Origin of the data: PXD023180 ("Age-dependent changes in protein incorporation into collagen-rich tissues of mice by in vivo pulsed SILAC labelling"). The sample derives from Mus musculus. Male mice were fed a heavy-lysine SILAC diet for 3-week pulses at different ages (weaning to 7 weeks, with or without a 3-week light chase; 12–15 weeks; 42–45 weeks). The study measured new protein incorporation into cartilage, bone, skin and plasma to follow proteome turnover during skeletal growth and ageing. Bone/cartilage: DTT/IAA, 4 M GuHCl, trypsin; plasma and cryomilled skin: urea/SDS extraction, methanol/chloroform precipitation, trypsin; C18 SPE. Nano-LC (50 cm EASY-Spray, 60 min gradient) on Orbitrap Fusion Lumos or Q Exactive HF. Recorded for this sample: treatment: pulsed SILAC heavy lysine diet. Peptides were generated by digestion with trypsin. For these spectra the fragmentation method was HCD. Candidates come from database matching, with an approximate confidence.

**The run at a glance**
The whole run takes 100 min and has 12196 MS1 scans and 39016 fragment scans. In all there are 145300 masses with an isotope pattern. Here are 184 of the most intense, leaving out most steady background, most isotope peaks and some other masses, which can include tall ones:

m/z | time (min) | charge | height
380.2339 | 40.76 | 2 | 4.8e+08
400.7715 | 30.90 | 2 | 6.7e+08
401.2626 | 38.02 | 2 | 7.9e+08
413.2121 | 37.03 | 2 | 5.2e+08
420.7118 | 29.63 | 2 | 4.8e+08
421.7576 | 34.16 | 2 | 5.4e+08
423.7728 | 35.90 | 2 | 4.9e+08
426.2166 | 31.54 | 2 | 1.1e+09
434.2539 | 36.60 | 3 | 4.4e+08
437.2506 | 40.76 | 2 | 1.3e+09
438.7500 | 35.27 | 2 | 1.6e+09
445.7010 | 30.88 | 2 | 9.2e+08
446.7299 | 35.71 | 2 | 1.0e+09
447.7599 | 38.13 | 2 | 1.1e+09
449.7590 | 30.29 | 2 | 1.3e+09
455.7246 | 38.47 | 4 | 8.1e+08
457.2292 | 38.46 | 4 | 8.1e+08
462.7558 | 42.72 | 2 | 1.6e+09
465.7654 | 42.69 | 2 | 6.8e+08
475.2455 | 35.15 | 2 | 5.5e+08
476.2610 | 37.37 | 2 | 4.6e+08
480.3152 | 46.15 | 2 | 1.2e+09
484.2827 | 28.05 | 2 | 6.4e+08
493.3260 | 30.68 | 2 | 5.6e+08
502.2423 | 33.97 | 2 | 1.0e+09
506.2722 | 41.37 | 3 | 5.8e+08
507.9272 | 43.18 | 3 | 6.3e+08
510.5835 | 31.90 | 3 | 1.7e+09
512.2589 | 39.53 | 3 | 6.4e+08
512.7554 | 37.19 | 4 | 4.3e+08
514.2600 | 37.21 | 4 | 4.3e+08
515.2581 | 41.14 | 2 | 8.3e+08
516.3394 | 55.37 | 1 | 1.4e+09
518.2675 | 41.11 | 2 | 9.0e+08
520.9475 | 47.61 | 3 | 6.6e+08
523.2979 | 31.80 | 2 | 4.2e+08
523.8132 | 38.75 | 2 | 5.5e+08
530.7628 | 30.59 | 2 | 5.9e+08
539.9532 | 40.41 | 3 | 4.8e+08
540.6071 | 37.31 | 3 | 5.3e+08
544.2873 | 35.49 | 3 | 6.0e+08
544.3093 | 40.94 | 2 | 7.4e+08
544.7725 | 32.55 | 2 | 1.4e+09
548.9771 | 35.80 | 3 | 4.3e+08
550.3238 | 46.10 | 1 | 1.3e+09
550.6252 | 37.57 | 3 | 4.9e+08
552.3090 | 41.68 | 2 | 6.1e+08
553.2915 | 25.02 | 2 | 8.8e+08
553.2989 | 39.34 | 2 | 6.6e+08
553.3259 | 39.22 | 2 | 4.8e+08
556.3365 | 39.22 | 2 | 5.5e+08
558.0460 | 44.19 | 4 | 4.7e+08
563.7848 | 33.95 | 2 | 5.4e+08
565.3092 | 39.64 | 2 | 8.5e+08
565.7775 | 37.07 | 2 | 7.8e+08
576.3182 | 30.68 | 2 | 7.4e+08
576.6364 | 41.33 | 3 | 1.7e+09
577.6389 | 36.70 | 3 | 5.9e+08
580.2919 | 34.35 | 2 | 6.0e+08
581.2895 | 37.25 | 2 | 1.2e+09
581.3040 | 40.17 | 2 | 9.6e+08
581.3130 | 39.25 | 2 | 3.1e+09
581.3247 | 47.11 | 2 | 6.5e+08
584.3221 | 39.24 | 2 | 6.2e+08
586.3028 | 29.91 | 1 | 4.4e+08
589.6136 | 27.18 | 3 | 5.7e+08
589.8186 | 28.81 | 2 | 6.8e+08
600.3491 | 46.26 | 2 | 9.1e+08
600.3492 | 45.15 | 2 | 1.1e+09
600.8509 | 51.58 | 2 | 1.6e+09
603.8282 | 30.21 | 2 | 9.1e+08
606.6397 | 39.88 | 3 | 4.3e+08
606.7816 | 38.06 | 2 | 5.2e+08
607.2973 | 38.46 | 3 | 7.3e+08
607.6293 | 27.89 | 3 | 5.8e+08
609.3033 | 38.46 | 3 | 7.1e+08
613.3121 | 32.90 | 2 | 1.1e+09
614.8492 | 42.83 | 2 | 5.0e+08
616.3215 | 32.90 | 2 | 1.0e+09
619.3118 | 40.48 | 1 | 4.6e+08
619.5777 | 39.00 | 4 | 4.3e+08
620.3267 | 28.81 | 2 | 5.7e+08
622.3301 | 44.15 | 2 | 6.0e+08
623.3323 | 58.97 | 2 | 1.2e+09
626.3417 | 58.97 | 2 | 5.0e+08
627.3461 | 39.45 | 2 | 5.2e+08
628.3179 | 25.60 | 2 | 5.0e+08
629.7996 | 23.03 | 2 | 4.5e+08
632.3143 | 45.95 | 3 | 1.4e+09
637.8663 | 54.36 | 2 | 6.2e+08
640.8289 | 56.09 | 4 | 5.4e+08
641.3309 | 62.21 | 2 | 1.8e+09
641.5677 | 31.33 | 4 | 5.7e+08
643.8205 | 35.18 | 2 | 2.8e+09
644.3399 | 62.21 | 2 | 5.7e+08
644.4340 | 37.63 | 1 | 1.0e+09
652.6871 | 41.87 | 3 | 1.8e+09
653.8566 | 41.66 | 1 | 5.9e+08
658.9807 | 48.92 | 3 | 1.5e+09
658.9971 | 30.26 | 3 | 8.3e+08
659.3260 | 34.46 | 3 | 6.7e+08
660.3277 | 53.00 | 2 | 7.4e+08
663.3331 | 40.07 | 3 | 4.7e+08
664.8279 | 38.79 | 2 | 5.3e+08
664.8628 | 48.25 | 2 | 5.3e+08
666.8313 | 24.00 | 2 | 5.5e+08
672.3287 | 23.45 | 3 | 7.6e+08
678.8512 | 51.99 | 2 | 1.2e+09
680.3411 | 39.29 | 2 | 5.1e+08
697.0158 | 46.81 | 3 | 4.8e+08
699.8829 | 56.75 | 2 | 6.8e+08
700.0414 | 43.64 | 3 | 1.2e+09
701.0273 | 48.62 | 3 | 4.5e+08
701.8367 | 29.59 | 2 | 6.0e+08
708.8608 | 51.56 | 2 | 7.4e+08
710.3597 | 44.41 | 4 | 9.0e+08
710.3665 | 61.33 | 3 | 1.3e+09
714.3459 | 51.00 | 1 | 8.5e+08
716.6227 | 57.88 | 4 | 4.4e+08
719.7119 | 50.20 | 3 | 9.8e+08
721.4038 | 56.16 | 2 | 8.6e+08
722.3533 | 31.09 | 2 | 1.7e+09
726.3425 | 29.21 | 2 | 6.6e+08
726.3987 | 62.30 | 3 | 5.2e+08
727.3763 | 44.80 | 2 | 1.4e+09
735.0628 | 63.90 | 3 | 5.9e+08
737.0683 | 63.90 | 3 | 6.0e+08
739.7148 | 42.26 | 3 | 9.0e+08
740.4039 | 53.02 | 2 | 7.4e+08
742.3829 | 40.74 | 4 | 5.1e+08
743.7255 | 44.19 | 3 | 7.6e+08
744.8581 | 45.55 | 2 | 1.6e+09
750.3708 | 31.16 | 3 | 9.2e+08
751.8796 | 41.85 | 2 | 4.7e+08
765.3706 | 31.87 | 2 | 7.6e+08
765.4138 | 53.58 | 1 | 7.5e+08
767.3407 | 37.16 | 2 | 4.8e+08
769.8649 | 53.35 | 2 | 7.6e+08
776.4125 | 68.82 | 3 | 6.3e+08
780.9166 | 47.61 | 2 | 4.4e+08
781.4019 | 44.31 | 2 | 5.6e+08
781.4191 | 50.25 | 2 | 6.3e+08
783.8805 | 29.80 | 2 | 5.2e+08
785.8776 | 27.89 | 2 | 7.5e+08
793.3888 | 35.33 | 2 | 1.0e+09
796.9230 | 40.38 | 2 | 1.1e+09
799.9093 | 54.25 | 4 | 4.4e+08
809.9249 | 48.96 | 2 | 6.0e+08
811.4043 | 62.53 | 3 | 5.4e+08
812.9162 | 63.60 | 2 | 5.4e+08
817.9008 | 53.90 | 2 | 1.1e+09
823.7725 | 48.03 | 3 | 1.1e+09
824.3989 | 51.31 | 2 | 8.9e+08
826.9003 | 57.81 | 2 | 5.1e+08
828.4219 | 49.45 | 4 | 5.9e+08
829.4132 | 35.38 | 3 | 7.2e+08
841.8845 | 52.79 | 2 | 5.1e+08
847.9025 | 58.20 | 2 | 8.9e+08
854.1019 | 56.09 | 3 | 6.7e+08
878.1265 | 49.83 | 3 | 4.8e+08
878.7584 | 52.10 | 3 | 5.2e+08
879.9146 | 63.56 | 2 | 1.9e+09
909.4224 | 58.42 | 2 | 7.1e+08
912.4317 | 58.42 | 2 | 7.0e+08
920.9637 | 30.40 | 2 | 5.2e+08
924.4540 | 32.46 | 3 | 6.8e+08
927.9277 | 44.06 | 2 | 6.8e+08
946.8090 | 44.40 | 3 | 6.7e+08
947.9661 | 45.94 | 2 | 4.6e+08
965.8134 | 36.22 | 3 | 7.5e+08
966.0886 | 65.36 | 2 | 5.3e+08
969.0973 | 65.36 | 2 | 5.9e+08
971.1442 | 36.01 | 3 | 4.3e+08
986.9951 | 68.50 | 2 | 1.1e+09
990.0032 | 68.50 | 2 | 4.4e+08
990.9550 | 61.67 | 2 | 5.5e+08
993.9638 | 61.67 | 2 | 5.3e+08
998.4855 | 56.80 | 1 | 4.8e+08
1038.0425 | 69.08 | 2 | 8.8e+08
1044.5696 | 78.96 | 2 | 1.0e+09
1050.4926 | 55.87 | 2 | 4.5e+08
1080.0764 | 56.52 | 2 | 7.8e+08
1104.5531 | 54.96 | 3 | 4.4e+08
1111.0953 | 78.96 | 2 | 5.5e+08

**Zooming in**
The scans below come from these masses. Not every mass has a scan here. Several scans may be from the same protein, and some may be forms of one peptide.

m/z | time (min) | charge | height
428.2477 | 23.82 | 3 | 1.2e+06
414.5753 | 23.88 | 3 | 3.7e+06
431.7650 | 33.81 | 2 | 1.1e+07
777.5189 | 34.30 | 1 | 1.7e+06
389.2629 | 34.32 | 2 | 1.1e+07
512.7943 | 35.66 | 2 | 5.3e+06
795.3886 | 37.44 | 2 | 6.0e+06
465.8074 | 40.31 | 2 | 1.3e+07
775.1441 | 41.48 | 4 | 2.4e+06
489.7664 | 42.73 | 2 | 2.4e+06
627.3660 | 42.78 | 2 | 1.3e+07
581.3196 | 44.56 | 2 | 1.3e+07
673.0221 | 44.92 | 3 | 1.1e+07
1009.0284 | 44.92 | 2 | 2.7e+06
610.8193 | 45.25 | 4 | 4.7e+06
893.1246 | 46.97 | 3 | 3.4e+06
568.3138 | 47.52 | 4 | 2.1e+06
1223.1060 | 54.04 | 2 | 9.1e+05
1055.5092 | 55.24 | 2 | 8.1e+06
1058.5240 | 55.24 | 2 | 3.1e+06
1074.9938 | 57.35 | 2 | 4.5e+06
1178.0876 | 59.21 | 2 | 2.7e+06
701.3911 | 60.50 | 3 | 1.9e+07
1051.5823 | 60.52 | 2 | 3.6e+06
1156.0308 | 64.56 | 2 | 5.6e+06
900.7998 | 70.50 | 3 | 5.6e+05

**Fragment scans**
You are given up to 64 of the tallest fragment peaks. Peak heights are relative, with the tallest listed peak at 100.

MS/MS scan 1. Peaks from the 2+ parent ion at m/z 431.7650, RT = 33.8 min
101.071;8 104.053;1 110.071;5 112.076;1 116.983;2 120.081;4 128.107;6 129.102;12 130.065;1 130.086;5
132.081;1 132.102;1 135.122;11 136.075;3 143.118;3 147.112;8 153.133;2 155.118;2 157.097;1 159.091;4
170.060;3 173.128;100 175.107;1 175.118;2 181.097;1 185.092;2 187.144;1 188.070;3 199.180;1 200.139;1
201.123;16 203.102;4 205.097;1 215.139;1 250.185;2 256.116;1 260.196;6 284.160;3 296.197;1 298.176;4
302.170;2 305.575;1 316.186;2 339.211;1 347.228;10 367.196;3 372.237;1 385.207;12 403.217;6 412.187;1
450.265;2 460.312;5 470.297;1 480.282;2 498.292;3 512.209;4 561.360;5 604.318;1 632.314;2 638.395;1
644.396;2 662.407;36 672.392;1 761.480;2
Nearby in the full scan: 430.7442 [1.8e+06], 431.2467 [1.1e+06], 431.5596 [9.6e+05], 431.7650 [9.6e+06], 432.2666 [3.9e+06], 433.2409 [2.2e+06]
Candidate sequences:
#1 TVTTLSIK - 0.99
Protein: Titin (Ttn, A2ASS6)
Marked peaks: 129.10 is y1-H2O, 130.09 is y1-NH3, 147.11 is y1, 173.13 is a2, 175.11 is int(TT-CO), 185.09 is int(TT-H2O), 187.14 is int(TL-CO), 201.12 is b2, 203.10 is int(TT), 215.14 is int(TL), 260.20 is y2, 284.16 is b3-H2O, 298.18 is int(TTL-H2O), 302.17 is b3, 316.19 is int(TTL), 347.23 is y3, 372.24 is y7-H2O++, 385.21 is b4-H2O, 403.22 is b4, 460.31 is y4, 498.29 is b5-H2O, 561.36 is y5, 644.40 is y6-H2O, 662.41 is y6, 761.48 is y7

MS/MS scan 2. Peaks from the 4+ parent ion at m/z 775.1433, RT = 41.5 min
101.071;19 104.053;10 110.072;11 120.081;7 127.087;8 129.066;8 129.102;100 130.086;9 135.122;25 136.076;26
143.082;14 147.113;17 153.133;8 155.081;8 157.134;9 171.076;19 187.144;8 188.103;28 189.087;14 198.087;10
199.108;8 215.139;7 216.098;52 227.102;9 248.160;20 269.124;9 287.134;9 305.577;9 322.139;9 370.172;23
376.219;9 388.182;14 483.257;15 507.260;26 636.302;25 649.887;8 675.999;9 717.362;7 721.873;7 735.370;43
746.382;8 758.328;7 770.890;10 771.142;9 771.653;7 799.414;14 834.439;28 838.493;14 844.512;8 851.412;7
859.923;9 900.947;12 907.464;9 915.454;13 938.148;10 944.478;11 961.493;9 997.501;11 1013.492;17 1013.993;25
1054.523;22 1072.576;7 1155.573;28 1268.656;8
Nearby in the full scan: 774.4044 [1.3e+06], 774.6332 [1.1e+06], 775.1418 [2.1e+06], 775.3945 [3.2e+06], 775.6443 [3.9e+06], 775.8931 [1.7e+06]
Candidate sequences:
#1 NTATIKWEKPESDGGSKITGYVVEMQTK - 0.99
Protein: Titin (Ttn, A2ASS6)
Marked peaks: 101.07 is immonium Q, 104.05 is immonium M, 129.10 is y1-H2O, 130.09 is y1-NH3, 136.08 is immonium Y, 147.11 is y1, 187.14 is int(TI-CO), 188.10 is a2, 198.09 is b2-H2O, 199.11 is int(PE-CO), 215.14 is int(TI), 216.10 is b2, 227.10 is int(PE), 248.16 is y2, 269.12 is b3-H2O, 287.13 is b3, 322.14 is int(TGY), 370.17 is b4-H2O, 376.22 is y3, 388.18 is b4, 483.26 is b5-H2O, 507.26 is y4, 636.30 is y5, 676.00 is y19+++, 717.36 is y6-H2O, 735.37 is y6, 799.41 is y15++, 834.44 is y7, 851.41 is b16++, 915.45 is b17++, 944.48 is b8, 961.49 is y26+++, 997.50 is y8, 1013.49 is y19++, 1013.99 is y19++ 13C, 1054.52 is y9, 1072.58 is b9, 1155.57 is y10, 1268.66 is y11

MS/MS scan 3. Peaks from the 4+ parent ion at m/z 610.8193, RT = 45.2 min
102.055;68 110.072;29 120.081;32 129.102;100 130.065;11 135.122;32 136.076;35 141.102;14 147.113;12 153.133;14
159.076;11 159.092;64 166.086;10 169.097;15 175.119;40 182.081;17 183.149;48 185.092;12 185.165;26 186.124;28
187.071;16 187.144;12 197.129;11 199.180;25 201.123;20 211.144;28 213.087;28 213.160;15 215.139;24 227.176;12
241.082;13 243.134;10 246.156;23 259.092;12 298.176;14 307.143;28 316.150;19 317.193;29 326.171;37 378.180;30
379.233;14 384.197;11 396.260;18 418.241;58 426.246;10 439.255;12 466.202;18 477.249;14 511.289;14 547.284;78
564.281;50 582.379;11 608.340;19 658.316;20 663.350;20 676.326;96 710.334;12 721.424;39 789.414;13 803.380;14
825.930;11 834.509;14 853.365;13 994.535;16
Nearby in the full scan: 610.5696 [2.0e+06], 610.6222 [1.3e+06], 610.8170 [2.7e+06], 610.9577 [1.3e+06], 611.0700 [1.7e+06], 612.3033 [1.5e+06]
Candidate sequences:
#1 GKPIPDIIWSKDGNELEETAAR selected as M+1 - 0.99
Protein: Titin (Ttn, A2ASS6)
Marked peaks: 102.06 is immonium E, 159.09 is immonium W, 169.10 is b2-NH3, 175.12 is y1, 186.12 is b2, 246.16 is y2, 317.19 is y3, 326.17 is int(IPD), 379.23 is b4-NH3, 396.26 is b4, 418.24 is y4, 439.26 is int(IPDI), 547.28 is y5, 608.34 is b6, 658.32 is y6-H2O, 676.33 is y6, 710.33 is y13++, 721.42 is b7, 789.41 is y7, 803.38 is y14++, 825.93 is b15++, 834.51 is b8

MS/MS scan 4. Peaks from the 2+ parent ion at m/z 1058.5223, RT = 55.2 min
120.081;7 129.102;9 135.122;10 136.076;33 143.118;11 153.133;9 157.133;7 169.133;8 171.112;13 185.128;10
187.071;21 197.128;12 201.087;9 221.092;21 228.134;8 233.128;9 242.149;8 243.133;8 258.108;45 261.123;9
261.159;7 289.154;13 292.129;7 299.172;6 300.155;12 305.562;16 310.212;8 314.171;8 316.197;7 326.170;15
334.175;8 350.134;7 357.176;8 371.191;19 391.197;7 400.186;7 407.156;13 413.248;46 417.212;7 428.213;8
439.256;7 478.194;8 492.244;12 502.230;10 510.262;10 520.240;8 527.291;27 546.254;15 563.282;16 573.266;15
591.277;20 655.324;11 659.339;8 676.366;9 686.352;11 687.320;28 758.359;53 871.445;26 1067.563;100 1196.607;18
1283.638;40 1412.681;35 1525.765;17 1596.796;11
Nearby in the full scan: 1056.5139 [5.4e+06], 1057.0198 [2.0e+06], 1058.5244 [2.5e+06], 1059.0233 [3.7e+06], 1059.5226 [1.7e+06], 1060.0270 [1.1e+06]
Candidate sequences:
#1 YGIGEALESEPVIAC[Carbamidomethyl]NPYK[Label:13C(6)] - 0.99
Protein: Titin (Ttn, A2ASS6)
Marked peaks: 135.12 is y1-H2O, 136.08 is immonium Y, 143.12 is int(GI-CO), 153.13 is y1, 157.13 is int(AL-CO), 169.13 is int(PV-CO), 171.11 is int(GI), 185.13 is int(AL), 187.07 is int(GE), 197.13 is int(PV), 201.09 is int(EA), 221.09 is b2, 228.13 is int(GIG), 233.13 is int(PY-CO), 243.13 is int(LE), 258.11 is int(GEA), 261.12 is int(PY), 299.17 is y2-NH3, 300.16 is int(IGE), 310.21 is int(PVI), 314.17 is int(EAL), 316.20 is y2, 326.17 is int(EPV), 334.18 is b3, 357.18 is int(GIGE), 371.19 is int(IGEA), 391.20 is b4, 413.25 is y3, 439.26 is int(EPVI), 492.24 is a5, 502.23 is b5-H2O, 510.26 is y4-NH3, 520.24 is b5, 527.29 is y4, 563.28 is a6, 573.27 is b6-H2O, 591.28 is b6, 655.32 is int(PVIAC[Carbamidomethyl]N), 686.35 is b7-H2O, 687.32 is y5, 758.36 is y6, 871.45 is y7, 1067.56 is y9, 1196.61 is y10, 1283.64 is y11, 1412.68 is y12, 1525.77 is y13, 1596.80 is y14

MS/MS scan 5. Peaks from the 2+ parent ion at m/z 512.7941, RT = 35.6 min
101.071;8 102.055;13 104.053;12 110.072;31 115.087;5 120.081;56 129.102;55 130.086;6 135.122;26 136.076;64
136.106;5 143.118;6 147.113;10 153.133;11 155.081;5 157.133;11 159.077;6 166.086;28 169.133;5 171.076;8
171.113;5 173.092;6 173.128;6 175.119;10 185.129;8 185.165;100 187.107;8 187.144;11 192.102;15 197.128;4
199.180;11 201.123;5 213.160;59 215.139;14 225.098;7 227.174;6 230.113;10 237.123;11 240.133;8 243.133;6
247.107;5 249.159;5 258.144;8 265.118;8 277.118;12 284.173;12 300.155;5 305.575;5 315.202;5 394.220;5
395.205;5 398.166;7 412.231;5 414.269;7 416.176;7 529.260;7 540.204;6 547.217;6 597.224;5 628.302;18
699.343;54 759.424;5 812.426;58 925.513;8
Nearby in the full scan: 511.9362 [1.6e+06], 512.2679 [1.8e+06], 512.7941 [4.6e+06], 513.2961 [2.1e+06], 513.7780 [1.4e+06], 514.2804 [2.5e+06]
Candidate sequences:
#1 VLIADTQMK[Label:13C(6)] - 0.99
Protein: Titin (Ttn, A2ASS6)
Marked peaks: 101.07 is immonium Q, 104.05 is immonium M, 135.12 is y1-H2O, 136.11 is y1-NH3, 153.13 is y1, 185.17 is a2, 213.16 is b2, 284.17 is y2, 300.16 is int(IAD), 394.22 is y3-H2O, 395.21 is y3-NH3, 412.23 is y3, 416.18 is int(ADTQ), 628.30 is y5, 699.34 is y6, 812.43 is y7, 925.51 is y8

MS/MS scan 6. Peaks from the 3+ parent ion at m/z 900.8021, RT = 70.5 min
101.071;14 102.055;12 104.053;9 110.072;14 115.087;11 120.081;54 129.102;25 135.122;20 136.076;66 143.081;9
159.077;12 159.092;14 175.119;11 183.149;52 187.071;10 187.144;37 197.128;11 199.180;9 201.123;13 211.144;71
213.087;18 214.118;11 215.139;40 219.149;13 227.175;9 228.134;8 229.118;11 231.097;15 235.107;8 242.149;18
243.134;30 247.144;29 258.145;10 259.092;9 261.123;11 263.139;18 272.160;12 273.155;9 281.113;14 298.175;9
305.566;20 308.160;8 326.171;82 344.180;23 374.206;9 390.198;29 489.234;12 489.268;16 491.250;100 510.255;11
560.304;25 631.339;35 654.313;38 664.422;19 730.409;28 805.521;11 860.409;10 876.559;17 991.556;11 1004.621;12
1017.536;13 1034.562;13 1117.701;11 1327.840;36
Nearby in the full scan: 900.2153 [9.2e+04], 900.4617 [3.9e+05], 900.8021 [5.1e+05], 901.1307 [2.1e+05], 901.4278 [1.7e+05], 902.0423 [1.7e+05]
Candidate sequences:
#1 TLETTISGLTAGEEYVFRVAAVNEK selected as M+2 - 0.90
Protein: Titin (Ttn, A2ASS6)
Marked peaks: 102.06 is immonium E, 120.08 is immonium F, 129.10 is y1-H2O, 136.08 is immonium Y, 187.14 is a2, 197.13 is b2-H2O, 215.14 is b2, 242.15 is int(VAA), 258.15 is y2-H2O, 272.16 is int(GLT), 326.17 is b3-H2O, 344.18 is b3, 390.20 is y3, 489.27 is y4, 560.30 is y5, 631.34 is y6, 730.41 is y7, 1017.54 is b10

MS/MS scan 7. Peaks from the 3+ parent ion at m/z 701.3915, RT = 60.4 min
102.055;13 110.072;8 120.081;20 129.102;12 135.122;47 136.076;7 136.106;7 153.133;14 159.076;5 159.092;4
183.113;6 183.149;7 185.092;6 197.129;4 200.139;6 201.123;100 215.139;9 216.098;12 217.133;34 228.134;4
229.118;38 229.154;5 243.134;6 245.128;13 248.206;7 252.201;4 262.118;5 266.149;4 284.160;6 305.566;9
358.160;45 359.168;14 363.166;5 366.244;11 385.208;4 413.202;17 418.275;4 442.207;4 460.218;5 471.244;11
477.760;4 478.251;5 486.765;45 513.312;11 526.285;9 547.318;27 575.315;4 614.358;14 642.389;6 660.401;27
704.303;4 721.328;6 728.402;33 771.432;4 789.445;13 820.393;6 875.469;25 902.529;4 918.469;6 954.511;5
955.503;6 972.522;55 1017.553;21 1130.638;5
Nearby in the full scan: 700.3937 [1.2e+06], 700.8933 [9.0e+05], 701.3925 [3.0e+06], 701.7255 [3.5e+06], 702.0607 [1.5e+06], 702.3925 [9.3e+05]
Candidate sequences:
#1 DIEIK[Label:13C(6)]PSVELPFNTFNVK[Label:13C(6)] - 0.99
Protein: Titin (Ttn, A2ASS6)
Marked peaks: 102.06 is immonium E, 120.08 is immonium F, 135.12 is y1-H2O, 136.11 is y1-NH3, 153.13 is y1, 185.09 is int(PS), 201.12 is a2, 215.14 is int(IE-CO), 216.10 is int(NT), 217.13 is int(PF-CO), 229.12 is b2, 243.13 is int(IE), 245.13 is int(PF), 248.21 is int(IK[Label:13C(6)]), 252.20 is y2, 262.12 is int(FN), 266.15 is int(PSV-H2O), 284.16 is int(PSV), 358.16 is b3, 359.17 is int(PFN), 363.17 is int(FNT), 366.24 is y3, 413.20 is int(PSVE), 418.28 is int(K[Label:13C(6)]PSV), 460.22 is int(PFNT), 471.24 is b4, 477.76 is y8-H2O++, 478.25 is y8-NH3++, 486.77 is y8++, 513.31 is y4, 526.29 is int(PSVEL), 614.36 is y5, 721.33 is int(PFNTFN), 728.40 is y6, 771.43 is b7-H2O, 789.45 is b7, 875.47 is y7, 954.51 is y8-H2O, 955.50 is y8-NH3, 972.52 is y8, 1017.55 is b9, 1130.64 is b10

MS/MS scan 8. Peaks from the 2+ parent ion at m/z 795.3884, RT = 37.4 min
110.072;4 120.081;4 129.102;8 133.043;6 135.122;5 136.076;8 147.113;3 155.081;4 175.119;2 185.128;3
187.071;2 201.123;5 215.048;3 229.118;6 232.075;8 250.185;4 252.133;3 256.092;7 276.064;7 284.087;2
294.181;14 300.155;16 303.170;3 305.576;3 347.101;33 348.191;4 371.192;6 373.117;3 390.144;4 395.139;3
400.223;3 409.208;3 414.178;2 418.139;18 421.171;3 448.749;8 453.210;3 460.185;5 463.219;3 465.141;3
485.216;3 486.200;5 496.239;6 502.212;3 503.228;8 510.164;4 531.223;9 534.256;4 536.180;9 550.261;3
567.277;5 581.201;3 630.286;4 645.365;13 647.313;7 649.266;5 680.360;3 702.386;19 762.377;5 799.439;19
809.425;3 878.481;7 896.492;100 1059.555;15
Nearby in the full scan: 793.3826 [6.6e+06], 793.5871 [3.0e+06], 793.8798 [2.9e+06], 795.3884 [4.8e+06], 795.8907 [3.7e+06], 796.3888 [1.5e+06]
Candidate sequences:
#1 AC[Carbamidomethyl]DALYPPGPPSNPK[Label:13C(6)] - 0.99
Protein: Titin (Ttn, A2ASS6)
Marked peaks: 133.04 is immonium C(cam), 135.12 is y1-H2O, 136.08 is immonium Y, 155.08 is int(PG), 185.13 is int(AL), 187.07 is int(DA), 232.08 is b2, 250.19 is y2, 252.13 is int(PPG), 276.06 is int(C[Carbamidomethyl]D), 300.16 is int(DAL), 347.10 is b3, 348.19 is int(ALY), 390.14 is a4, 400.22 is y8++, 418.14 is b4, 448.75 is y9++, 460.19 is int(C[Carbamidomethyl]DAL), 463.22 is int(DALY), 503.23 is a5, 531.22 is b5, 550.26 is int(PGPPSN), 645.37 is y6, 702.39 is y7, 799.44 is y8, 878.48 is y9-H2O, 896.49 is y9, 1059.56 is y10

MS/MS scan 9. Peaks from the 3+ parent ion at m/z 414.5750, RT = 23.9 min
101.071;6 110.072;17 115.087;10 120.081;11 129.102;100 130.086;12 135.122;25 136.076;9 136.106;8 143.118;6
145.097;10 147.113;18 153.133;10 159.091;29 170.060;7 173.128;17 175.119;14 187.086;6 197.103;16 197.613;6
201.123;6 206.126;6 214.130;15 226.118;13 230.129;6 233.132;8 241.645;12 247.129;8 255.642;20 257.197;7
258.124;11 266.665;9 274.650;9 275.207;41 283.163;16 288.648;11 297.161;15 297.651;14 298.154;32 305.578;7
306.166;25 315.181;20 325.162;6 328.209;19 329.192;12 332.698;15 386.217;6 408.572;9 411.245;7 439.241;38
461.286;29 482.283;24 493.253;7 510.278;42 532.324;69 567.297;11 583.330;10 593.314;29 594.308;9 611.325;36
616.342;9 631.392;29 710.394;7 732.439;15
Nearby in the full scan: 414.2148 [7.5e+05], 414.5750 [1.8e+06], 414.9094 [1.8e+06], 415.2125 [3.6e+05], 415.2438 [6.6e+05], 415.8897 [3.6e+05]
Candidate sequences:
#1 GRPQATVAWKK - 0.99
Protein: Titin (Ttn, A2ASS6)
Marked peaks: 101.07 is immonium Q, 129.10 is y1-H2O, 130.09 is y1-NH3, 147.11 is y1, 159.09 is immonium W, 173.13 is int(TV-CO), 197.10 is b2-NH3, 201.12 is int(TV), 214.13 is b2, 226.12 is int(PQ), 230.13 is int(AW-CO), 247.13 is b5-NH3++, 255.64 is b5++, 257.20 is y2-H2O, 258.12 is int(AW), 266.67 is y4++, 275.21 is y2, 297.16 is b6-H2O++, 297.65 is b6-NH3++, 306.17 is b6++, 315.18 is int(WK), 386.22 is int(AWK), 408.57 is p-H2O+++, 411.25 is a4, 439.24 is b4, 461.29 is y3, 482.28 is a5, 493.25 is b5-NH3, 510.28 is b5, 532.32 is y4, 583.33 is a6, 593.31 is b6-H2O, 611.33 is b6, 631.39 is y5, 710.39 is b7, 732.44 is y6

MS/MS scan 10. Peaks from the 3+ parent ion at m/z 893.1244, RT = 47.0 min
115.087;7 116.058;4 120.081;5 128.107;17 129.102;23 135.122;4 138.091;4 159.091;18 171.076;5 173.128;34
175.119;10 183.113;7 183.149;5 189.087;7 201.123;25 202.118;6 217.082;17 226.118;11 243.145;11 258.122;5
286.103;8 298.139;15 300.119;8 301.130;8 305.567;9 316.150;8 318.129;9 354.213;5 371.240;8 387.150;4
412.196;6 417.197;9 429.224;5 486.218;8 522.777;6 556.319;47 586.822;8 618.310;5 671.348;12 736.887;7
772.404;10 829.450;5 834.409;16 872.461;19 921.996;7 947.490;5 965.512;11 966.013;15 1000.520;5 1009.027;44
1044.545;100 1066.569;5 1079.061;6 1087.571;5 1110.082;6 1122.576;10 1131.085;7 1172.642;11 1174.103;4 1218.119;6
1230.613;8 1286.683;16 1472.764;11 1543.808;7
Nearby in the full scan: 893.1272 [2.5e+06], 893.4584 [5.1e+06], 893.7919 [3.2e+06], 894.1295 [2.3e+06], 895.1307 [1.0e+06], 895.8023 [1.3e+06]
Candidate sequences:
#1 VTDTSR[Deamidated]SSVSLAWNKPIYDGGAPVR - 0.90
Protein: Titin (Ttn, A2ASS6)
Marked peaks: 159.09 is immonium W, 171.08 is int(TS-H2O), 173.13 is a2, 175.12 is y1, 183.11 is b2-H2O, 189.09 is int(TS), 201.12 is b2, 217.08 is int(TD), 226.12 is int(GAP), 243.15 is int(NK), 258.12 is int(AW), 298.14 is b3-H2O, 300.12 is int(TDT-H2O), 301.13 is int(WN), 316.15 is b3, 318.13 is int(TDT), 354.21 is y3-NH3, 371.24 is y3, 417.20 is b4, 429.22 is int(WNK), 486.22 is b5-H2O, 522.78 is y10++, 556.32 is y6, 586.82 is y11++, 671.35 is y7, 736.89 is y13++, 772.40 is y14++, 834.41 is y8, 872.46 is y16++, 922.00 is y17++, 947.49 is y9, 965.51 is y18++, 966.01 is y18++ 13C, 1000.52 is y19-NH3++, 1009.03 is y19++, 1044.55 is y10, 1079.06 is y20-NH3++, 1087.57 is y20++, 1122.58 is y21-NH3++, 1131.09 is y21++, 1172.64 is y11, 1230.61 is y23-NH3++, 1286.68 is y12, 1472.76 is y13, 1543.81 is y14

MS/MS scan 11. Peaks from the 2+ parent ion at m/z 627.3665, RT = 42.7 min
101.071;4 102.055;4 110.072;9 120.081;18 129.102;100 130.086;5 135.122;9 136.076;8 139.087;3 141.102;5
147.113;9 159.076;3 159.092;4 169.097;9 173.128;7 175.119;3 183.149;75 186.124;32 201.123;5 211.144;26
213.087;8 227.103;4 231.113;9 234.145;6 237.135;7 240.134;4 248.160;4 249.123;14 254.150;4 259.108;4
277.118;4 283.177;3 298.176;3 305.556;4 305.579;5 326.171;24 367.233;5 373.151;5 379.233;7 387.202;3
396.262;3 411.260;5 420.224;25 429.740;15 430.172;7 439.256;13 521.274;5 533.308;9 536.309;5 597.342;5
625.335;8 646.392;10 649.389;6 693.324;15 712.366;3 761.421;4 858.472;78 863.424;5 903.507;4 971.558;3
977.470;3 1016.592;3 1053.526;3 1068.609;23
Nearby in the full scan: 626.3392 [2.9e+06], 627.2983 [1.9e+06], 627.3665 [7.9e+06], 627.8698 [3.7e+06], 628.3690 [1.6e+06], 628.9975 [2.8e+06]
Candidate sequences:
#1 GKPIPDIIWSK - 0.99
Protein: Titin (Ttn, A2ASS6)
Marked peaks: 129.10 is y1-H2O, 130.09 is y1-NH3, 147.11 is y1, 159.09 is immonium W, 169.10 is b2-NH3, 186.12 is b2, 234.15 is y2, 283.18 is b3, 326.17 is int(IPD), 379.23 is b4-NH3, 387.20 is int(IWS), 396.26 is b4, 420.22 is y3, 429.74 is y7++, 439.26 is int(IPDI), 533.31 is y4, 536.31 is int(PIPDI), 625.34 is int(PDIIW), 646.39 is y5, 649.39 is int(PIPDII), 712.37 is int(PDIIWS), 761.42 is y6, 858.47 is y7, 971.56 is y8, 1068.61 is y9

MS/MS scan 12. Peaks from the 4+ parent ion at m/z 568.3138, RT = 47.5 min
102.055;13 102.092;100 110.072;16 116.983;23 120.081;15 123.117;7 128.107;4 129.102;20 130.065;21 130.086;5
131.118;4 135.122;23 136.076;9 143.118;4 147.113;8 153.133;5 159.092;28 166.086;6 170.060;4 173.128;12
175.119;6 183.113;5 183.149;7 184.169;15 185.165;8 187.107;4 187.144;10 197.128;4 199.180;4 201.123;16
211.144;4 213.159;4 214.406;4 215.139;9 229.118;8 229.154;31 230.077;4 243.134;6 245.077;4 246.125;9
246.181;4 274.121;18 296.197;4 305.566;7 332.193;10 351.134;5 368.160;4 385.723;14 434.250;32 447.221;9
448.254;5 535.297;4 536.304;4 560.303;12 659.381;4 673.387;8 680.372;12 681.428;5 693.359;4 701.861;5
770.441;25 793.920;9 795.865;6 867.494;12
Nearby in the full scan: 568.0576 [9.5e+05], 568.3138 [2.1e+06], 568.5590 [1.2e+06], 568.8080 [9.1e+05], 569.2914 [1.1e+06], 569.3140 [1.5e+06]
Candidate sequences:
#1 EVKKDSVTLSWEPPLIDGGAK selected as M+1 - 0.90
Protein: Titin (Ttn, A2ASS6)
Marked peaks: 102.06 is a1, 129.10 is y1-H2O, 130.09 is y1-NH3, 147.11 is y1, 159.09 is immonium W, 201.12 is a2, 229.12 is b2, 230.08 is int(DGG), 332.19 is y4, 385.72 is y8++, 434.25 is y9++, 447.22 is y5, 535.30 is b10-H2O++, 536.30 is int(PPLID), 560.30 is y6, 673.39 is y7, 701.86 is b12++, 770.44 is y8, 867.49 is y9

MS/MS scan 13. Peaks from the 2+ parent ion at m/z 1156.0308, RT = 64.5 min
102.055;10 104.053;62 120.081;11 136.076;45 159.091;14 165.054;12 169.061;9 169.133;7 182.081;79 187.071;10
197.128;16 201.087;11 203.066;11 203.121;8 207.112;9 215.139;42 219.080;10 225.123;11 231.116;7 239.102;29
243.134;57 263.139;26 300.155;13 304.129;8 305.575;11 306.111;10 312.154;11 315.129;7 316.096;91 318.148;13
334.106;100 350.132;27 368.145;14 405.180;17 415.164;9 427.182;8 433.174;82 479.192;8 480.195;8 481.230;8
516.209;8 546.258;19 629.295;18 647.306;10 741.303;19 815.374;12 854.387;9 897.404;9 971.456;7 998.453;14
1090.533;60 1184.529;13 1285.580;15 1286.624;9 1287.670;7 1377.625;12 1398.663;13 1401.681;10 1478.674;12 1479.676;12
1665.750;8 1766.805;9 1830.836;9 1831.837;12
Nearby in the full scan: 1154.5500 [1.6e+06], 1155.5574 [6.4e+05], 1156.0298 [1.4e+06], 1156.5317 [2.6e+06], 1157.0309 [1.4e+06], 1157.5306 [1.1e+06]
Candidate sequences:
#1 DSMVLTWTRPVDDGGAEIEGY - 0.99
Protein: Titin (Ttn, A2ASS6)
Marked peaks: 102.06 is immonium E, 104.05 is immonium M, 136.08 is immonium Y, 159.09 is immonium W, 169.06 is int(EG-H2O), 169.13 is int(PV-CO), 182.08 is y1, 187.07 is int(EG), 197.13 is int(PV), 201.09 is int(AE), 203.07 is b2, 203.12 is int(MV-CO), 215.14 is int(LT), 219.08 is int(SM), 225.12 is int(EI-H2O), 231.12 is int(MV), 239.10 is y2, 243.13 is int(EI), 300.16 is int(IEG), 306.11 is a3, 312.15 is int(PVD), 315.13 is int(GGAE), 316.10 is b3-H2O, 318.15 is int(SMV), 334.11 is b3, 350.13 is y3-H2O, 368.15 is y3, 405.18 is a4, 415.16 is b4-H2O, 427.18 is int(PVDD), 433.17 is b4, 481.23 is y4, 546.26 is b5, 629.30 is b6-H2O, 647.31 is b6, 815.37 is b7-H2O, 1090.53 is b9, 1377.63 is y13, 1401.68 is b12, 1478.67 is y14, 1479.68 is y14 13C, 1830.84 is b17, 1831.84 is b17 13C

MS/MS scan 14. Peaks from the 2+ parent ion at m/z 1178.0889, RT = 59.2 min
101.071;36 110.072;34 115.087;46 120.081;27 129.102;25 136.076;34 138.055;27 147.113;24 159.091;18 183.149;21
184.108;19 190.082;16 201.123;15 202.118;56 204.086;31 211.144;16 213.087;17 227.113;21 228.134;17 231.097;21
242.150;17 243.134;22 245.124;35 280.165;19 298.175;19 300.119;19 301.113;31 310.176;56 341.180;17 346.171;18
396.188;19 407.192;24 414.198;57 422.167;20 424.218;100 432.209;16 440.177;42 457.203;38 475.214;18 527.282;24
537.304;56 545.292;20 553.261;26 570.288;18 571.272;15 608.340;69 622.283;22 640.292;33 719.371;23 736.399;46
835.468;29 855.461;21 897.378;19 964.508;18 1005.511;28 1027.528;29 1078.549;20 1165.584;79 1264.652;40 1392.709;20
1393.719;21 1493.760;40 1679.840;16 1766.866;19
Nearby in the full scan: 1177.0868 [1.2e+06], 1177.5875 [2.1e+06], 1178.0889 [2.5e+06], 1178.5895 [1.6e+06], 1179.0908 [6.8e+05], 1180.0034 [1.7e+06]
Candidate sequences:
#1 ETSRLSWTQVSNEVQALNYK selected as M+2 - 0.90
Protein: Titin (Ttn, A2ASS6)
Marked peaks: 101.07 is immonium Q, 129.10 is y1-H2O, 136.08 is immonium Y, 147.11 is y1, 159.09 is immonium W, 201.12 is int(LS), 213.09 is b2-H2O, 228.13 is int(QV), 231.10 is b2, 300.12 is b3-H2O, 310.18 is y2, 407.19 is y3-NH3, 424.22 is y3, 457.20 is b4-NH3, 537.30 is y4, 570.29 is b5-NH3, 608.34 is y5, 719.37 is y6-NH3, 736.40 is y6, 835.47 is y7, 964.51 is y8, 1078.55 is y9, 1165.58 is y10, 1264.65 is y11, 1392.71 is y12, 1393.72 is y12 13C, 1493.76 is y13, 1679.84 is y14, 1766.87 is y15

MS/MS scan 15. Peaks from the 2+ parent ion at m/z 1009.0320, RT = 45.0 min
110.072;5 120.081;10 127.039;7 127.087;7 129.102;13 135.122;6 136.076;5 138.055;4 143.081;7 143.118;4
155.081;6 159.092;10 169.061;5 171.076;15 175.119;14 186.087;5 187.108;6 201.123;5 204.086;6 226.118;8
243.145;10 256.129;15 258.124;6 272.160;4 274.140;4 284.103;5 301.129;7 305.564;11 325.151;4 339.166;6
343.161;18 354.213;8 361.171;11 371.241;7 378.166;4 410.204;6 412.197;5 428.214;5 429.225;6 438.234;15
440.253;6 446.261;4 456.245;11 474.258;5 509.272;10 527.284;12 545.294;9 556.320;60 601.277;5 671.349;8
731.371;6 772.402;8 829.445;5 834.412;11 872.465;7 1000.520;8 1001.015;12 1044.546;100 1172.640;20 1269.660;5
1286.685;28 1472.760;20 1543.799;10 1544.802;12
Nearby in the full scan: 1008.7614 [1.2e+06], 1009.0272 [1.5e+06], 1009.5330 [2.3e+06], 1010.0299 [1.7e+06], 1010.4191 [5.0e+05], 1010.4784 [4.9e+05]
Relative to scan 10, the neutral mass is about 660.30 Da lighter. The peaks in common include that scan's y8, y10, y11, y12, y13, y14, y14++ and y16++.
Candidate sequences:
#1 SSVSLAWNKPIYDGGAPVR - 0.99
Protein: Titin (Ttn, A2ASS6)
Marked peaks: 136.08 is immonium Y, 159.09 is immonium W, 175.12 is y1, 186.09 is int(GGA), 187.11 is int(SV), 201.12 is int(SL), 226.12 is int(GAP), 243.15 is int(NK), 256.13 is b3-H2O, 258.12 is int(AW), 272.16 is int(SLA), 274.14 is b3, 301.13 is int(WN), 343.16 is b4-H2O, 354.21 is y3-NH3, 361.17 is b4, 371.24 is y3, 429.23 is int(WNK), 446.26 is a5, 456.25 is b5-H2O, 474.26 is b5, 527.28 is b6-H2O, 545.29 is b6, 556.32 is y6, 671.35 is y7, 731.37 is b7, 772.40 is y14++, 834.41 is y8, 872.47 is y16++, 1000.52 is p-NH3++, 1001.02 is p-NH3++ 13C, 1044.55 is y10, 1172.64 is y11, 1269.66 is y12-NH3, 1286.69 is y12, 1472.76 is y13, 1543.80 is y14, 1544.80 is y14 13C

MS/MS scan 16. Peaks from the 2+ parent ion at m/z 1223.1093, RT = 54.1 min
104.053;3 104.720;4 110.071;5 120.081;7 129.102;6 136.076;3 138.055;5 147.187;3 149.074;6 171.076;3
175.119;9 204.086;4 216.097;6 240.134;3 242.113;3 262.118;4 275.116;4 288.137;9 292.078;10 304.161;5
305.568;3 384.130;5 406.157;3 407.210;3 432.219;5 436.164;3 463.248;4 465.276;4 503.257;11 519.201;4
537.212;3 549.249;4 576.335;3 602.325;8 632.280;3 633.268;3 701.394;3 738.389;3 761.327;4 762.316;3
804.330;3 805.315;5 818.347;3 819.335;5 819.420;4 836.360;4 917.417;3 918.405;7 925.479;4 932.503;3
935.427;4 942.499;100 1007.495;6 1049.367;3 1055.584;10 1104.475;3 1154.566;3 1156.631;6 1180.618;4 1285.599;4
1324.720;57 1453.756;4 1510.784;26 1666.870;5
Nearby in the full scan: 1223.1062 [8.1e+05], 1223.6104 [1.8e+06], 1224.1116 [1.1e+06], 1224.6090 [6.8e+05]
Candidate sequences:
#1 ICAFNTEGVGEPATIPGSVVAQER - 0.99
Protein: Titin (Ttn, A2ASS6)
Marked peaks: 120.08 is immonium F, 175.12 is y1, 216.10 is int(NT), 242.11 is int(PGS), 262.12 is int(FN), 288.14 is b3, 304.16 is y2, 432.22 is y3, 436.16 is int(CAFN), 503.26 is y4, 549.25 is b5, 602.33 is y5, 632.28 is b6-H2O, 633.27 is b6-NH3, 701.39 is y6, 761.33 is b7-H2O, 762.32 is b7-NH3, 818.35 is b8-H2O, 819.34 is b8-NH3, 836.36 is b8, 917.42 is b9-H2O, 918.41 is b9-NH3, 925.48 is y9-NH3, 935.43 is b9, 942.50 is y9, 1055.58 is y10, 1104.48 is b11-NH3, 1156.63 is y11, 1324.72 is y13, 1453.76 is y14, 1510.78 is y15, 1666.87 is y17

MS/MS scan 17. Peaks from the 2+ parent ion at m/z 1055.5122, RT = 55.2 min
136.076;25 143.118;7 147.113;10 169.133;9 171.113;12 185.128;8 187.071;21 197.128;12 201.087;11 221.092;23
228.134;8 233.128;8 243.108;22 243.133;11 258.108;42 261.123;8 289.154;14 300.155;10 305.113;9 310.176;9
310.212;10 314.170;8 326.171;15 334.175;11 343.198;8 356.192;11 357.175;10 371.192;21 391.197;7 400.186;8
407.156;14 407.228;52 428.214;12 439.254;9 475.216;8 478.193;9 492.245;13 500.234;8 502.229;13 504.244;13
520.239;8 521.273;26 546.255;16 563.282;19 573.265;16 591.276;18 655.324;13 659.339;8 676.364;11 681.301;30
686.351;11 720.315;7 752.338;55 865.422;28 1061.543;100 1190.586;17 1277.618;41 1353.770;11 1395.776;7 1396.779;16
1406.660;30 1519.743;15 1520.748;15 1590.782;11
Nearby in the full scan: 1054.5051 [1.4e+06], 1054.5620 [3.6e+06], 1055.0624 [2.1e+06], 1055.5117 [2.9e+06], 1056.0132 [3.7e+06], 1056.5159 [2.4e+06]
Against scan 4, this peptide measures about 6.02 Da lighter. Shared peaks include scan 4's b2, b3, b4, b5 and b6. Moved by the same mass: scan 4's y1 to 147.11, y2 to 310.18, y3 to 407.23, y4 to 521.27, y5 to 681.30.
Candidate sequences:
#1 YGIGEALESEPVIAC[Carbamidomethyl]NPYK - 0.99
Protein: Titin (Ttn, A2ASS6)
Marked peaks: 136.08 is immonium Y, 143.12 is int(GI-CO), 147.11 is y1, 169.13 is int(PV-CO), 171.11 is int(GI), 185.13 is int(AL), 187.07 is int(GE), 197.13 is int(PV), 201.09 is int(EA), 221.09 is b2, 228.13 is int(GIG), 233.13 is int(PY-CO), 243.13 is int(LE), 258.11 is int(GEA), 261.12 is int(PY), 300.16 is int(IGE), 310.18 is y2, 310.21 is int(PVI), 314.17 is int(EAL), 326.17 is int(EPV), 334.18 is b3, 357.18 is int(GIGE), 371.19 is int(IGEA), 391.20 is b4, 407.23 is y3, 439.25 is int(EPVI), 492.25 is a5, 502.23 is b5-H2O, 504.24 is y4-NH3, 520.24 is b5, 521.27 is y4, 563.28 is a6, 573.27 is b6-H2O, 591.28 is b6, 655.32 is int(PVIAC[Carbamidomethyl]N), 681.30 is y5, 686.35 is b7-H2O, 752.34 is y6, 865.42 is y7, 1061.54 is y9, 1190.59 is y10, 1277.62 is y11, 1406.66 is y12, 1519.74 is y13, 1520.75 is y13 13C, 1590.78 is y14

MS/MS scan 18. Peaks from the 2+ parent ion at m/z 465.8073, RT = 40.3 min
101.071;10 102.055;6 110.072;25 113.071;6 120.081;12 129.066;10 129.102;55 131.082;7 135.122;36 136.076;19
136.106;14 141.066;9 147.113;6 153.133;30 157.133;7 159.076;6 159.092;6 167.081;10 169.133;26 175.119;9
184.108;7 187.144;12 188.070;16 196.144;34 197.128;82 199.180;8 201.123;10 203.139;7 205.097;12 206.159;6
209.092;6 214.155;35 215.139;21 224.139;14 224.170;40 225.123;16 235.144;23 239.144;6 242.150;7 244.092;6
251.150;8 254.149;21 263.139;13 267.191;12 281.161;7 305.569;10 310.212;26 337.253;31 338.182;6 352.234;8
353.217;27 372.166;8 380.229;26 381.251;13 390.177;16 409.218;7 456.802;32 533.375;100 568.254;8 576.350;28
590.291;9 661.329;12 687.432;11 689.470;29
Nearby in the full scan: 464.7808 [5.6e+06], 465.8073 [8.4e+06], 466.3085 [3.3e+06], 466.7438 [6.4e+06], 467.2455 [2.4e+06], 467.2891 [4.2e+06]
Candidate sequences:
#1 QLGVPVIAK[Label:13C(6)] - 0.99
Protein: Titin (Ttn, A2ASS6)
Marked peaks: 101.07 is a1, 135.12 is y1-H2O, 136.11 is y1-NH3, 153.13 is y1, 206.16 is y2-H2O, 214.16 is a2, 224.14 is b2-H2O, 224.17 is y2, 225.12 is b2-NH3, 242.15 is b2, 254.15 is int(GVP), 267.19 is y5++, 281.16 is b3-H2O, 310.21 is int(PVI), 337.25 is y3, 353.22 is int(GVPV), 380.23 is b4-H2O, 381.25 is int(PVIA), 456.80 is p-H2O++, 533.38 is y5, 576.35 is b6-H2O, 689.47 is y7

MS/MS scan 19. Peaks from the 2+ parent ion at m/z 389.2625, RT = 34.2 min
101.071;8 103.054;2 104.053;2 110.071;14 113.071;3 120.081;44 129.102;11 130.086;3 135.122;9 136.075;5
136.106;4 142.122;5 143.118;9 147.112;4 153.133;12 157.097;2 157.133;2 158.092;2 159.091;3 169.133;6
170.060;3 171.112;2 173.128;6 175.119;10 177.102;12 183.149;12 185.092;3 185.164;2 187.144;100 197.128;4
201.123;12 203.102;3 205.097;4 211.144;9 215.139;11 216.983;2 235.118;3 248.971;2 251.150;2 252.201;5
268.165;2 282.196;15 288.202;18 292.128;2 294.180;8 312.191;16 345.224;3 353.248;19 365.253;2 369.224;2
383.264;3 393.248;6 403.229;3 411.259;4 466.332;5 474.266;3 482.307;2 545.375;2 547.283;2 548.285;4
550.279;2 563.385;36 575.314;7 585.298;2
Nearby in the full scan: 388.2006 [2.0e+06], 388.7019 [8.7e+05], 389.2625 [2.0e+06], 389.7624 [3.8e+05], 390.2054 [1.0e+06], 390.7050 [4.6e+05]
Candidate sequences:
#1 TIPITVK[Label:13C(6)] - 0.99
Protein: Titin (Ttn, A2ASS6)
Marked peaks: 135.12 is y1-H2O, 136.11 is y1-NH3, 153.13 is y1, 173.13 is int(TV-CO), 183.15 is int(IP-CO), 187.14 is a2, 197.13 is b2-H2O, 201.12 is int(TV), 211.14 is int(IP), 215.14 is b2, 252.20 is y2, 282.20 is y5++, 294.18 is b3-H2O, 312.19 is b3, 353.25 is y3, 411.26 is int(PITV), 466.33 is y4, 545.38 is y5-H2O, 563.39 is y5

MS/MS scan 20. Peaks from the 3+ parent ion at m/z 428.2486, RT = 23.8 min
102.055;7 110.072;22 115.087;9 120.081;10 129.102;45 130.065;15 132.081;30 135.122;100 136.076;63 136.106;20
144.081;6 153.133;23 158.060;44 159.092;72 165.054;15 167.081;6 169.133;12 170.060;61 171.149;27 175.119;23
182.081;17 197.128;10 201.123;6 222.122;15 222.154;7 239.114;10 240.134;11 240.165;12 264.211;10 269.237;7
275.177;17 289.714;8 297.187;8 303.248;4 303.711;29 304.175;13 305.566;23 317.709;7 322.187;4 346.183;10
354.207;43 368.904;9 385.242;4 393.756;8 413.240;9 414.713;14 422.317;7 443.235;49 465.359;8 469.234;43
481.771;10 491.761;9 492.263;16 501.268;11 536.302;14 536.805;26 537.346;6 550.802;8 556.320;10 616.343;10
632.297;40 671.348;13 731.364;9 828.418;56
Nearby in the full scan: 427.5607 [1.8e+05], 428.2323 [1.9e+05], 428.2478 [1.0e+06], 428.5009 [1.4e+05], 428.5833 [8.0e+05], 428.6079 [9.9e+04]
Candidate sequences:
#1 WK[Label:13C(6)]K[Label:13C(6)]PVYDGGSK[Label:13C(6)] - 0.99
Protein: Titin (Ttn, A2ASS6)
Marked peaks: 135.12 is y1-H2O, 136.08 is immonium Y, 136.11 is y1-NH3, 153.13 is y1, 159.09 is immonium W, 222.15 is y2-H2O, 240.17 is y2, 297.19 is y3, 304.18 is b2-NH3, 317.71 is b5-NH3++, 354.21 is y4, 414.71 is y8++, 465.36 is int(K[Label:13C(6)]K[Label:13C(6)]PV), 469.23 is y5, 481.77 is y9++, 632.30 is y6, 731.36 is y7, 828.42 is y8

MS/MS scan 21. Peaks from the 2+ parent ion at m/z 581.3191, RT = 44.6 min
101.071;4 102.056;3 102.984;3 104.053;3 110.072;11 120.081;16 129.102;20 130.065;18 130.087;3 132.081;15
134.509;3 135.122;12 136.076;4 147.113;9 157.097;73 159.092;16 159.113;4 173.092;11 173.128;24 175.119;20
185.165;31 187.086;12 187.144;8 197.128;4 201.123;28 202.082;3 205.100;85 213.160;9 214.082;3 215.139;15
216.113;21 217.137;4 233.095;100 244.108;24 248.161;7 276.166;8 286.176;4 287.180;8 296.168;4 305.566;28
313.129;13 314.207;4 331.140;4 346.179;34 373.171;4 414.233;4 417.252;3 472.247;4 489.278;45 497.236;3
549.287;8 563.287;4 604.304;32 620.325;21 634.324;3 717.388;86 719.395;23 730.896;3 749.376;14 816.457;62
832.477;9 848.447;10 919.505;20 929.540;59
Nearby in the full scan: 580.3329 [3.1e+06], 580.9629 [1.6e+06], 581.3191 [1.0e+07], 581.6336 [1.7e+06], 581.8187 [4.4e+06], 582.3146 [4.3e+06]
Candidate sequences:
#1 TMLVIDNVTR - 0.99
Protein: Titin (Ttn, A2ASS6)
Marked peaks: 104.05 is immonium M, 173.13 is int(VT-CO), 175.12 is y1, 185.17 is int(LV-CO), 201.12 is int(VT), 205.10 is a2, 213.16 is int(LV), 233.10 is b2, 276.17 is y2, 346.18 is b3, 472.25 is y4-NH3, 489.28 is y4, 604.30 is y5, 717.39 is y6, 816.46 is y7, 929.54 is y8

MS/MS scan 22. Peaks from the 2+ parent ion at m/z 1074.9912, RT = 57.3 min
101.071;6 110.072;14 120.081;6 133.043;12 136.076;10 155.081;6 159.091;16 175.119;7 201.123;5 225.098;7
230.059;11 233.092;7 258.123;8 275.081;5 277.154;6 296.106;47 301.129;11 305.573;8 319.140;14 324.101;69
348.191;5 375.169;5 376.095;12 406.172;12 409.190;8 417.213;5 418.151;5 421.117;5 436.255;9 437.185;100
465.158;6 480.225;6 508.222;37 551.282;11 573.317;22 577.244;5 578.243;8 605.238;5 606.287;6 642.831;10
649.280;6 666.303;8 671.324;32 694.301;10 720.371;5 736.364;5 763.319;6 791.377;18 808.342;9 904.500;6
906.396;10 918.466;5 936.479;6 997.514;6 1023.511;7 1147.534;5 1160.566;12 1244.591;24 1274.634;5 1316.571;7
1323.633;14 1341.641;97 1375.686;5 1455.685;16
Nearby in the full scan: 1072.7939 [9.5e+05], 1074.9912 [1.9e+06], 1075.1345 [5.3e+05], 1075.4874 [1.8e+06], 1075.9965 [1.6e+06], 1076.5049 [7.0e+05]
Candidate sequences:
#1 C[Carbamidomethyl]YLAWNPPLQDGGASISHY - 0.99
Protein: Titin (Ttn, A2ASS6)
Marked peaks: 101.07 is immonium Q, 110.07 is immonium H, 133.04 is a1, 136.08 is immonium Y, 159.09 is immonium W, 201.12 is int(SI), 225.10 is int(SH), 258.12 is int(AW), 277.15 is int(YL), 296.11 is a2, 301.13 is y2-H2O, 319.14 is y2, 324.10 is b2, 348.19 is int(YLA), 406.17 is y3, 409.19 is a3, 436.26 is int(PPLQ), 437.19 is b3, 480.23 is a4, 508.22 is b4, 551.28 is int(PPLQD), 606.29 is y5, 666.30 is a5, 671.32 is y13++, 694.30 is b5, 808.34 is b6, 906.40 is y9, 1147.53 is y11, 1244.59 is y12, 1323.63 is y13-H2O, 1341.64 is y13, 1455.69 is y14

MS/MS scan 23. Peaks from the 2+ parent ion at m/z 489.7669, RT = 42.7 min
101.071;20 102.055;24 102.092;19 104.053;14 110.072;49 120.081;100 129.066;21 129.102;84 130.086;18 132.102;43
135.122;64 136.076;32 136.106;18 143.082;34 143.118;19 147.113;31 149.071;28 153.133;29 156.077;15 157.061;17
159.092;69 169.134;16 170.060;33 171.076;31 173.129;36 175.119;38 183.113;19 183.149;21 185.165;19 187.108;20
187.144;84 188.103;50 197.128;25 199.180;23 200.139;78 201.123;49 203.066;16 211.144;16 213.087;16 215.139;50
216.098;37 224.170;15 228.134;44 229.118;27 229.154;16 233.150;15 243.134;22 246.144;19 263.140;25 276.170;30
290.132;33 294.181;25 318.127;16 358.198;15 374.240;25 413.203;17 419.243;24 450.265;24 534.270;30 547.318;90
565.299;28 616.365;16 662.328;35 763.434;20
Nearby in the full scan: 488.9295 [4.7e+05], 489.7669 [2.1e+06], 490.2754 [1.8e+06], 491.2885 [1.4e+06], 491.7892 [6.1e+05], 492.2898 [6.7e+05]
Candidate sequences:
#1 NTFKIENL - 0.55
Protein: Titin (Ttn, A2ASS6), if the peptide is right
Marked peaks: 102.06 is immonium E, 120.08 is immonium F, 132.10 is y1, 188.10 is a2, 216.10 is b2, 228.13 is y2-H2O, 229.12 is y2-NH3, 246.14 is y2, 616.37 is y5, 763.43 is y6

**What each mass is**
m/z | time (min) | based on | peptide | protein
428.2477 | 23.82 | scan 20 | WK[Label:13C(6)]K[Label:13C(6)]PVYDGGSK[Label:13C(6)] | Ttn
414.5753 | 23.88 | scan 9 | GRPQATVAWKK | Ttn
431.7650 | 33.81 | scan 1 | TVTTLSIK | Ttn
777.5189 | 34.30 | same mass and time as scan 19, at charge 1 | TIPITVK[Label:13C(6)] | Ttn
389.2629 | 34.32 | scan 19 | TIPITVK[Label:13C(6)] | Ttn
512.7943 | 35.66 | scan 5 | VLIADTQMK[Label:13C(6)] | Ttn
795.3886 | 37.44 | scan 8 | AC[Carbamidomethyl]DALYPPGPPSNPK[Label:13C(6)] | Ttn
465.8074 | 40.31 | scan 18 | QLGVPVIAK[Label:13C(6)] | Ttn
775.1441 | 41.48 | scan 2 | NTATIKWEKPESDGGSKITGYVVEMQTK | Ttn
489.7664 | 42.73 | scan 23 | NTFKIENL (uncertain) | Ttn, if the peptide is right
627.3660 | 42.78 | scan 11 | GKPIPDIIWSK | Ttn
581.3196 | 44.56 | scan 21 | TMLVIDNVTR | Ttn
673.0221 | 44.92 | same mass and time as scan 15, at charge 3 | SSVSLAWNKPIYDGGAPVR | Ttn
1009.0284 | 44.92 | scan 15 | SSVSLAWNKPIYDGGAPVR | Ttn
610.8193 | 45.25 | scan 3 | GKPIPDIIWSKDGNELEETAAR selected as M+1 | Ttn
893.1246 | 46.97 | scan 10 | VTDTSR[Deamidated]SSVSLAWNKPIYDGGAPVR | Ttn
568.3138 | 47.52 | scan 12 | EVKKDSVTLSWEPPLIDGGAK selected as M+1 | Ttn
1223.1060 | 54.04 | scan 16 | ICAFNTEGVGEPATIPGSVVAQER | Ttn
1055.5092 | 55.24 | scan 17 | YGIGEALESEPVIAC[Carbamidomethyl]NPYK | Ttn
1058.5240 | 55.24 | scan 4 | YGIGEALESEPVIAC[Carbamidomethyl]NPYK[Label:13C(6)] | Ttn
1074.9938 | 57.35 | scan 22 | C[Carbamidomethyl]YLAWNPPLQDGGASISHY | Ttn
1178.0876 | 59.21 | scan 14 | ETSRLSWTQVSNEVQALNYK selected as M+2 | Ttn
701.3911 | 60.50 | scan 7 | DIEIK[Label:13C(6)]PSVELPFNTFNVK[Label:13C(6)] | Ttn
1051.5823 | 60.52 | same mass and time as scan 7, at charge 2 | DIEIK[Label:13C(6)]PSVELPFNTFNVK[Label:13C(6)] | Ttn
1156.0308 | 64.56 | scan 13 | DSMVLTWTRPVDDGGAEIEGY | Ttn
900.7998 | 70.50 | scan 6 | TLETTISGLTAGEEYVFRVAAVNEK selected as M+2 | Ttn

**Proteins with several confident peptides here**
- Scans 1, 2, 3, 4, 5, 6, 7, 8, 9, 10, 11, 12, 13, 14, 15, 16, 17, 18, 19, 20, 21 and 22: 21 peptides of Titin (Ttn, A2ASS6). These scans cover residues 26412-26422, 26522-26543, 26580-26586, 26608-26626, 26632-26651, 26671-26689, 26705-26725, 26785-26824, 26867-26890, 26950-26959, 26998-27018, 27099-27126, 27139-27163, 27170-27196, 27209-27219, 27237-27244 and 27428-27436 of its 35213 residues. Scan 23 may belong here too.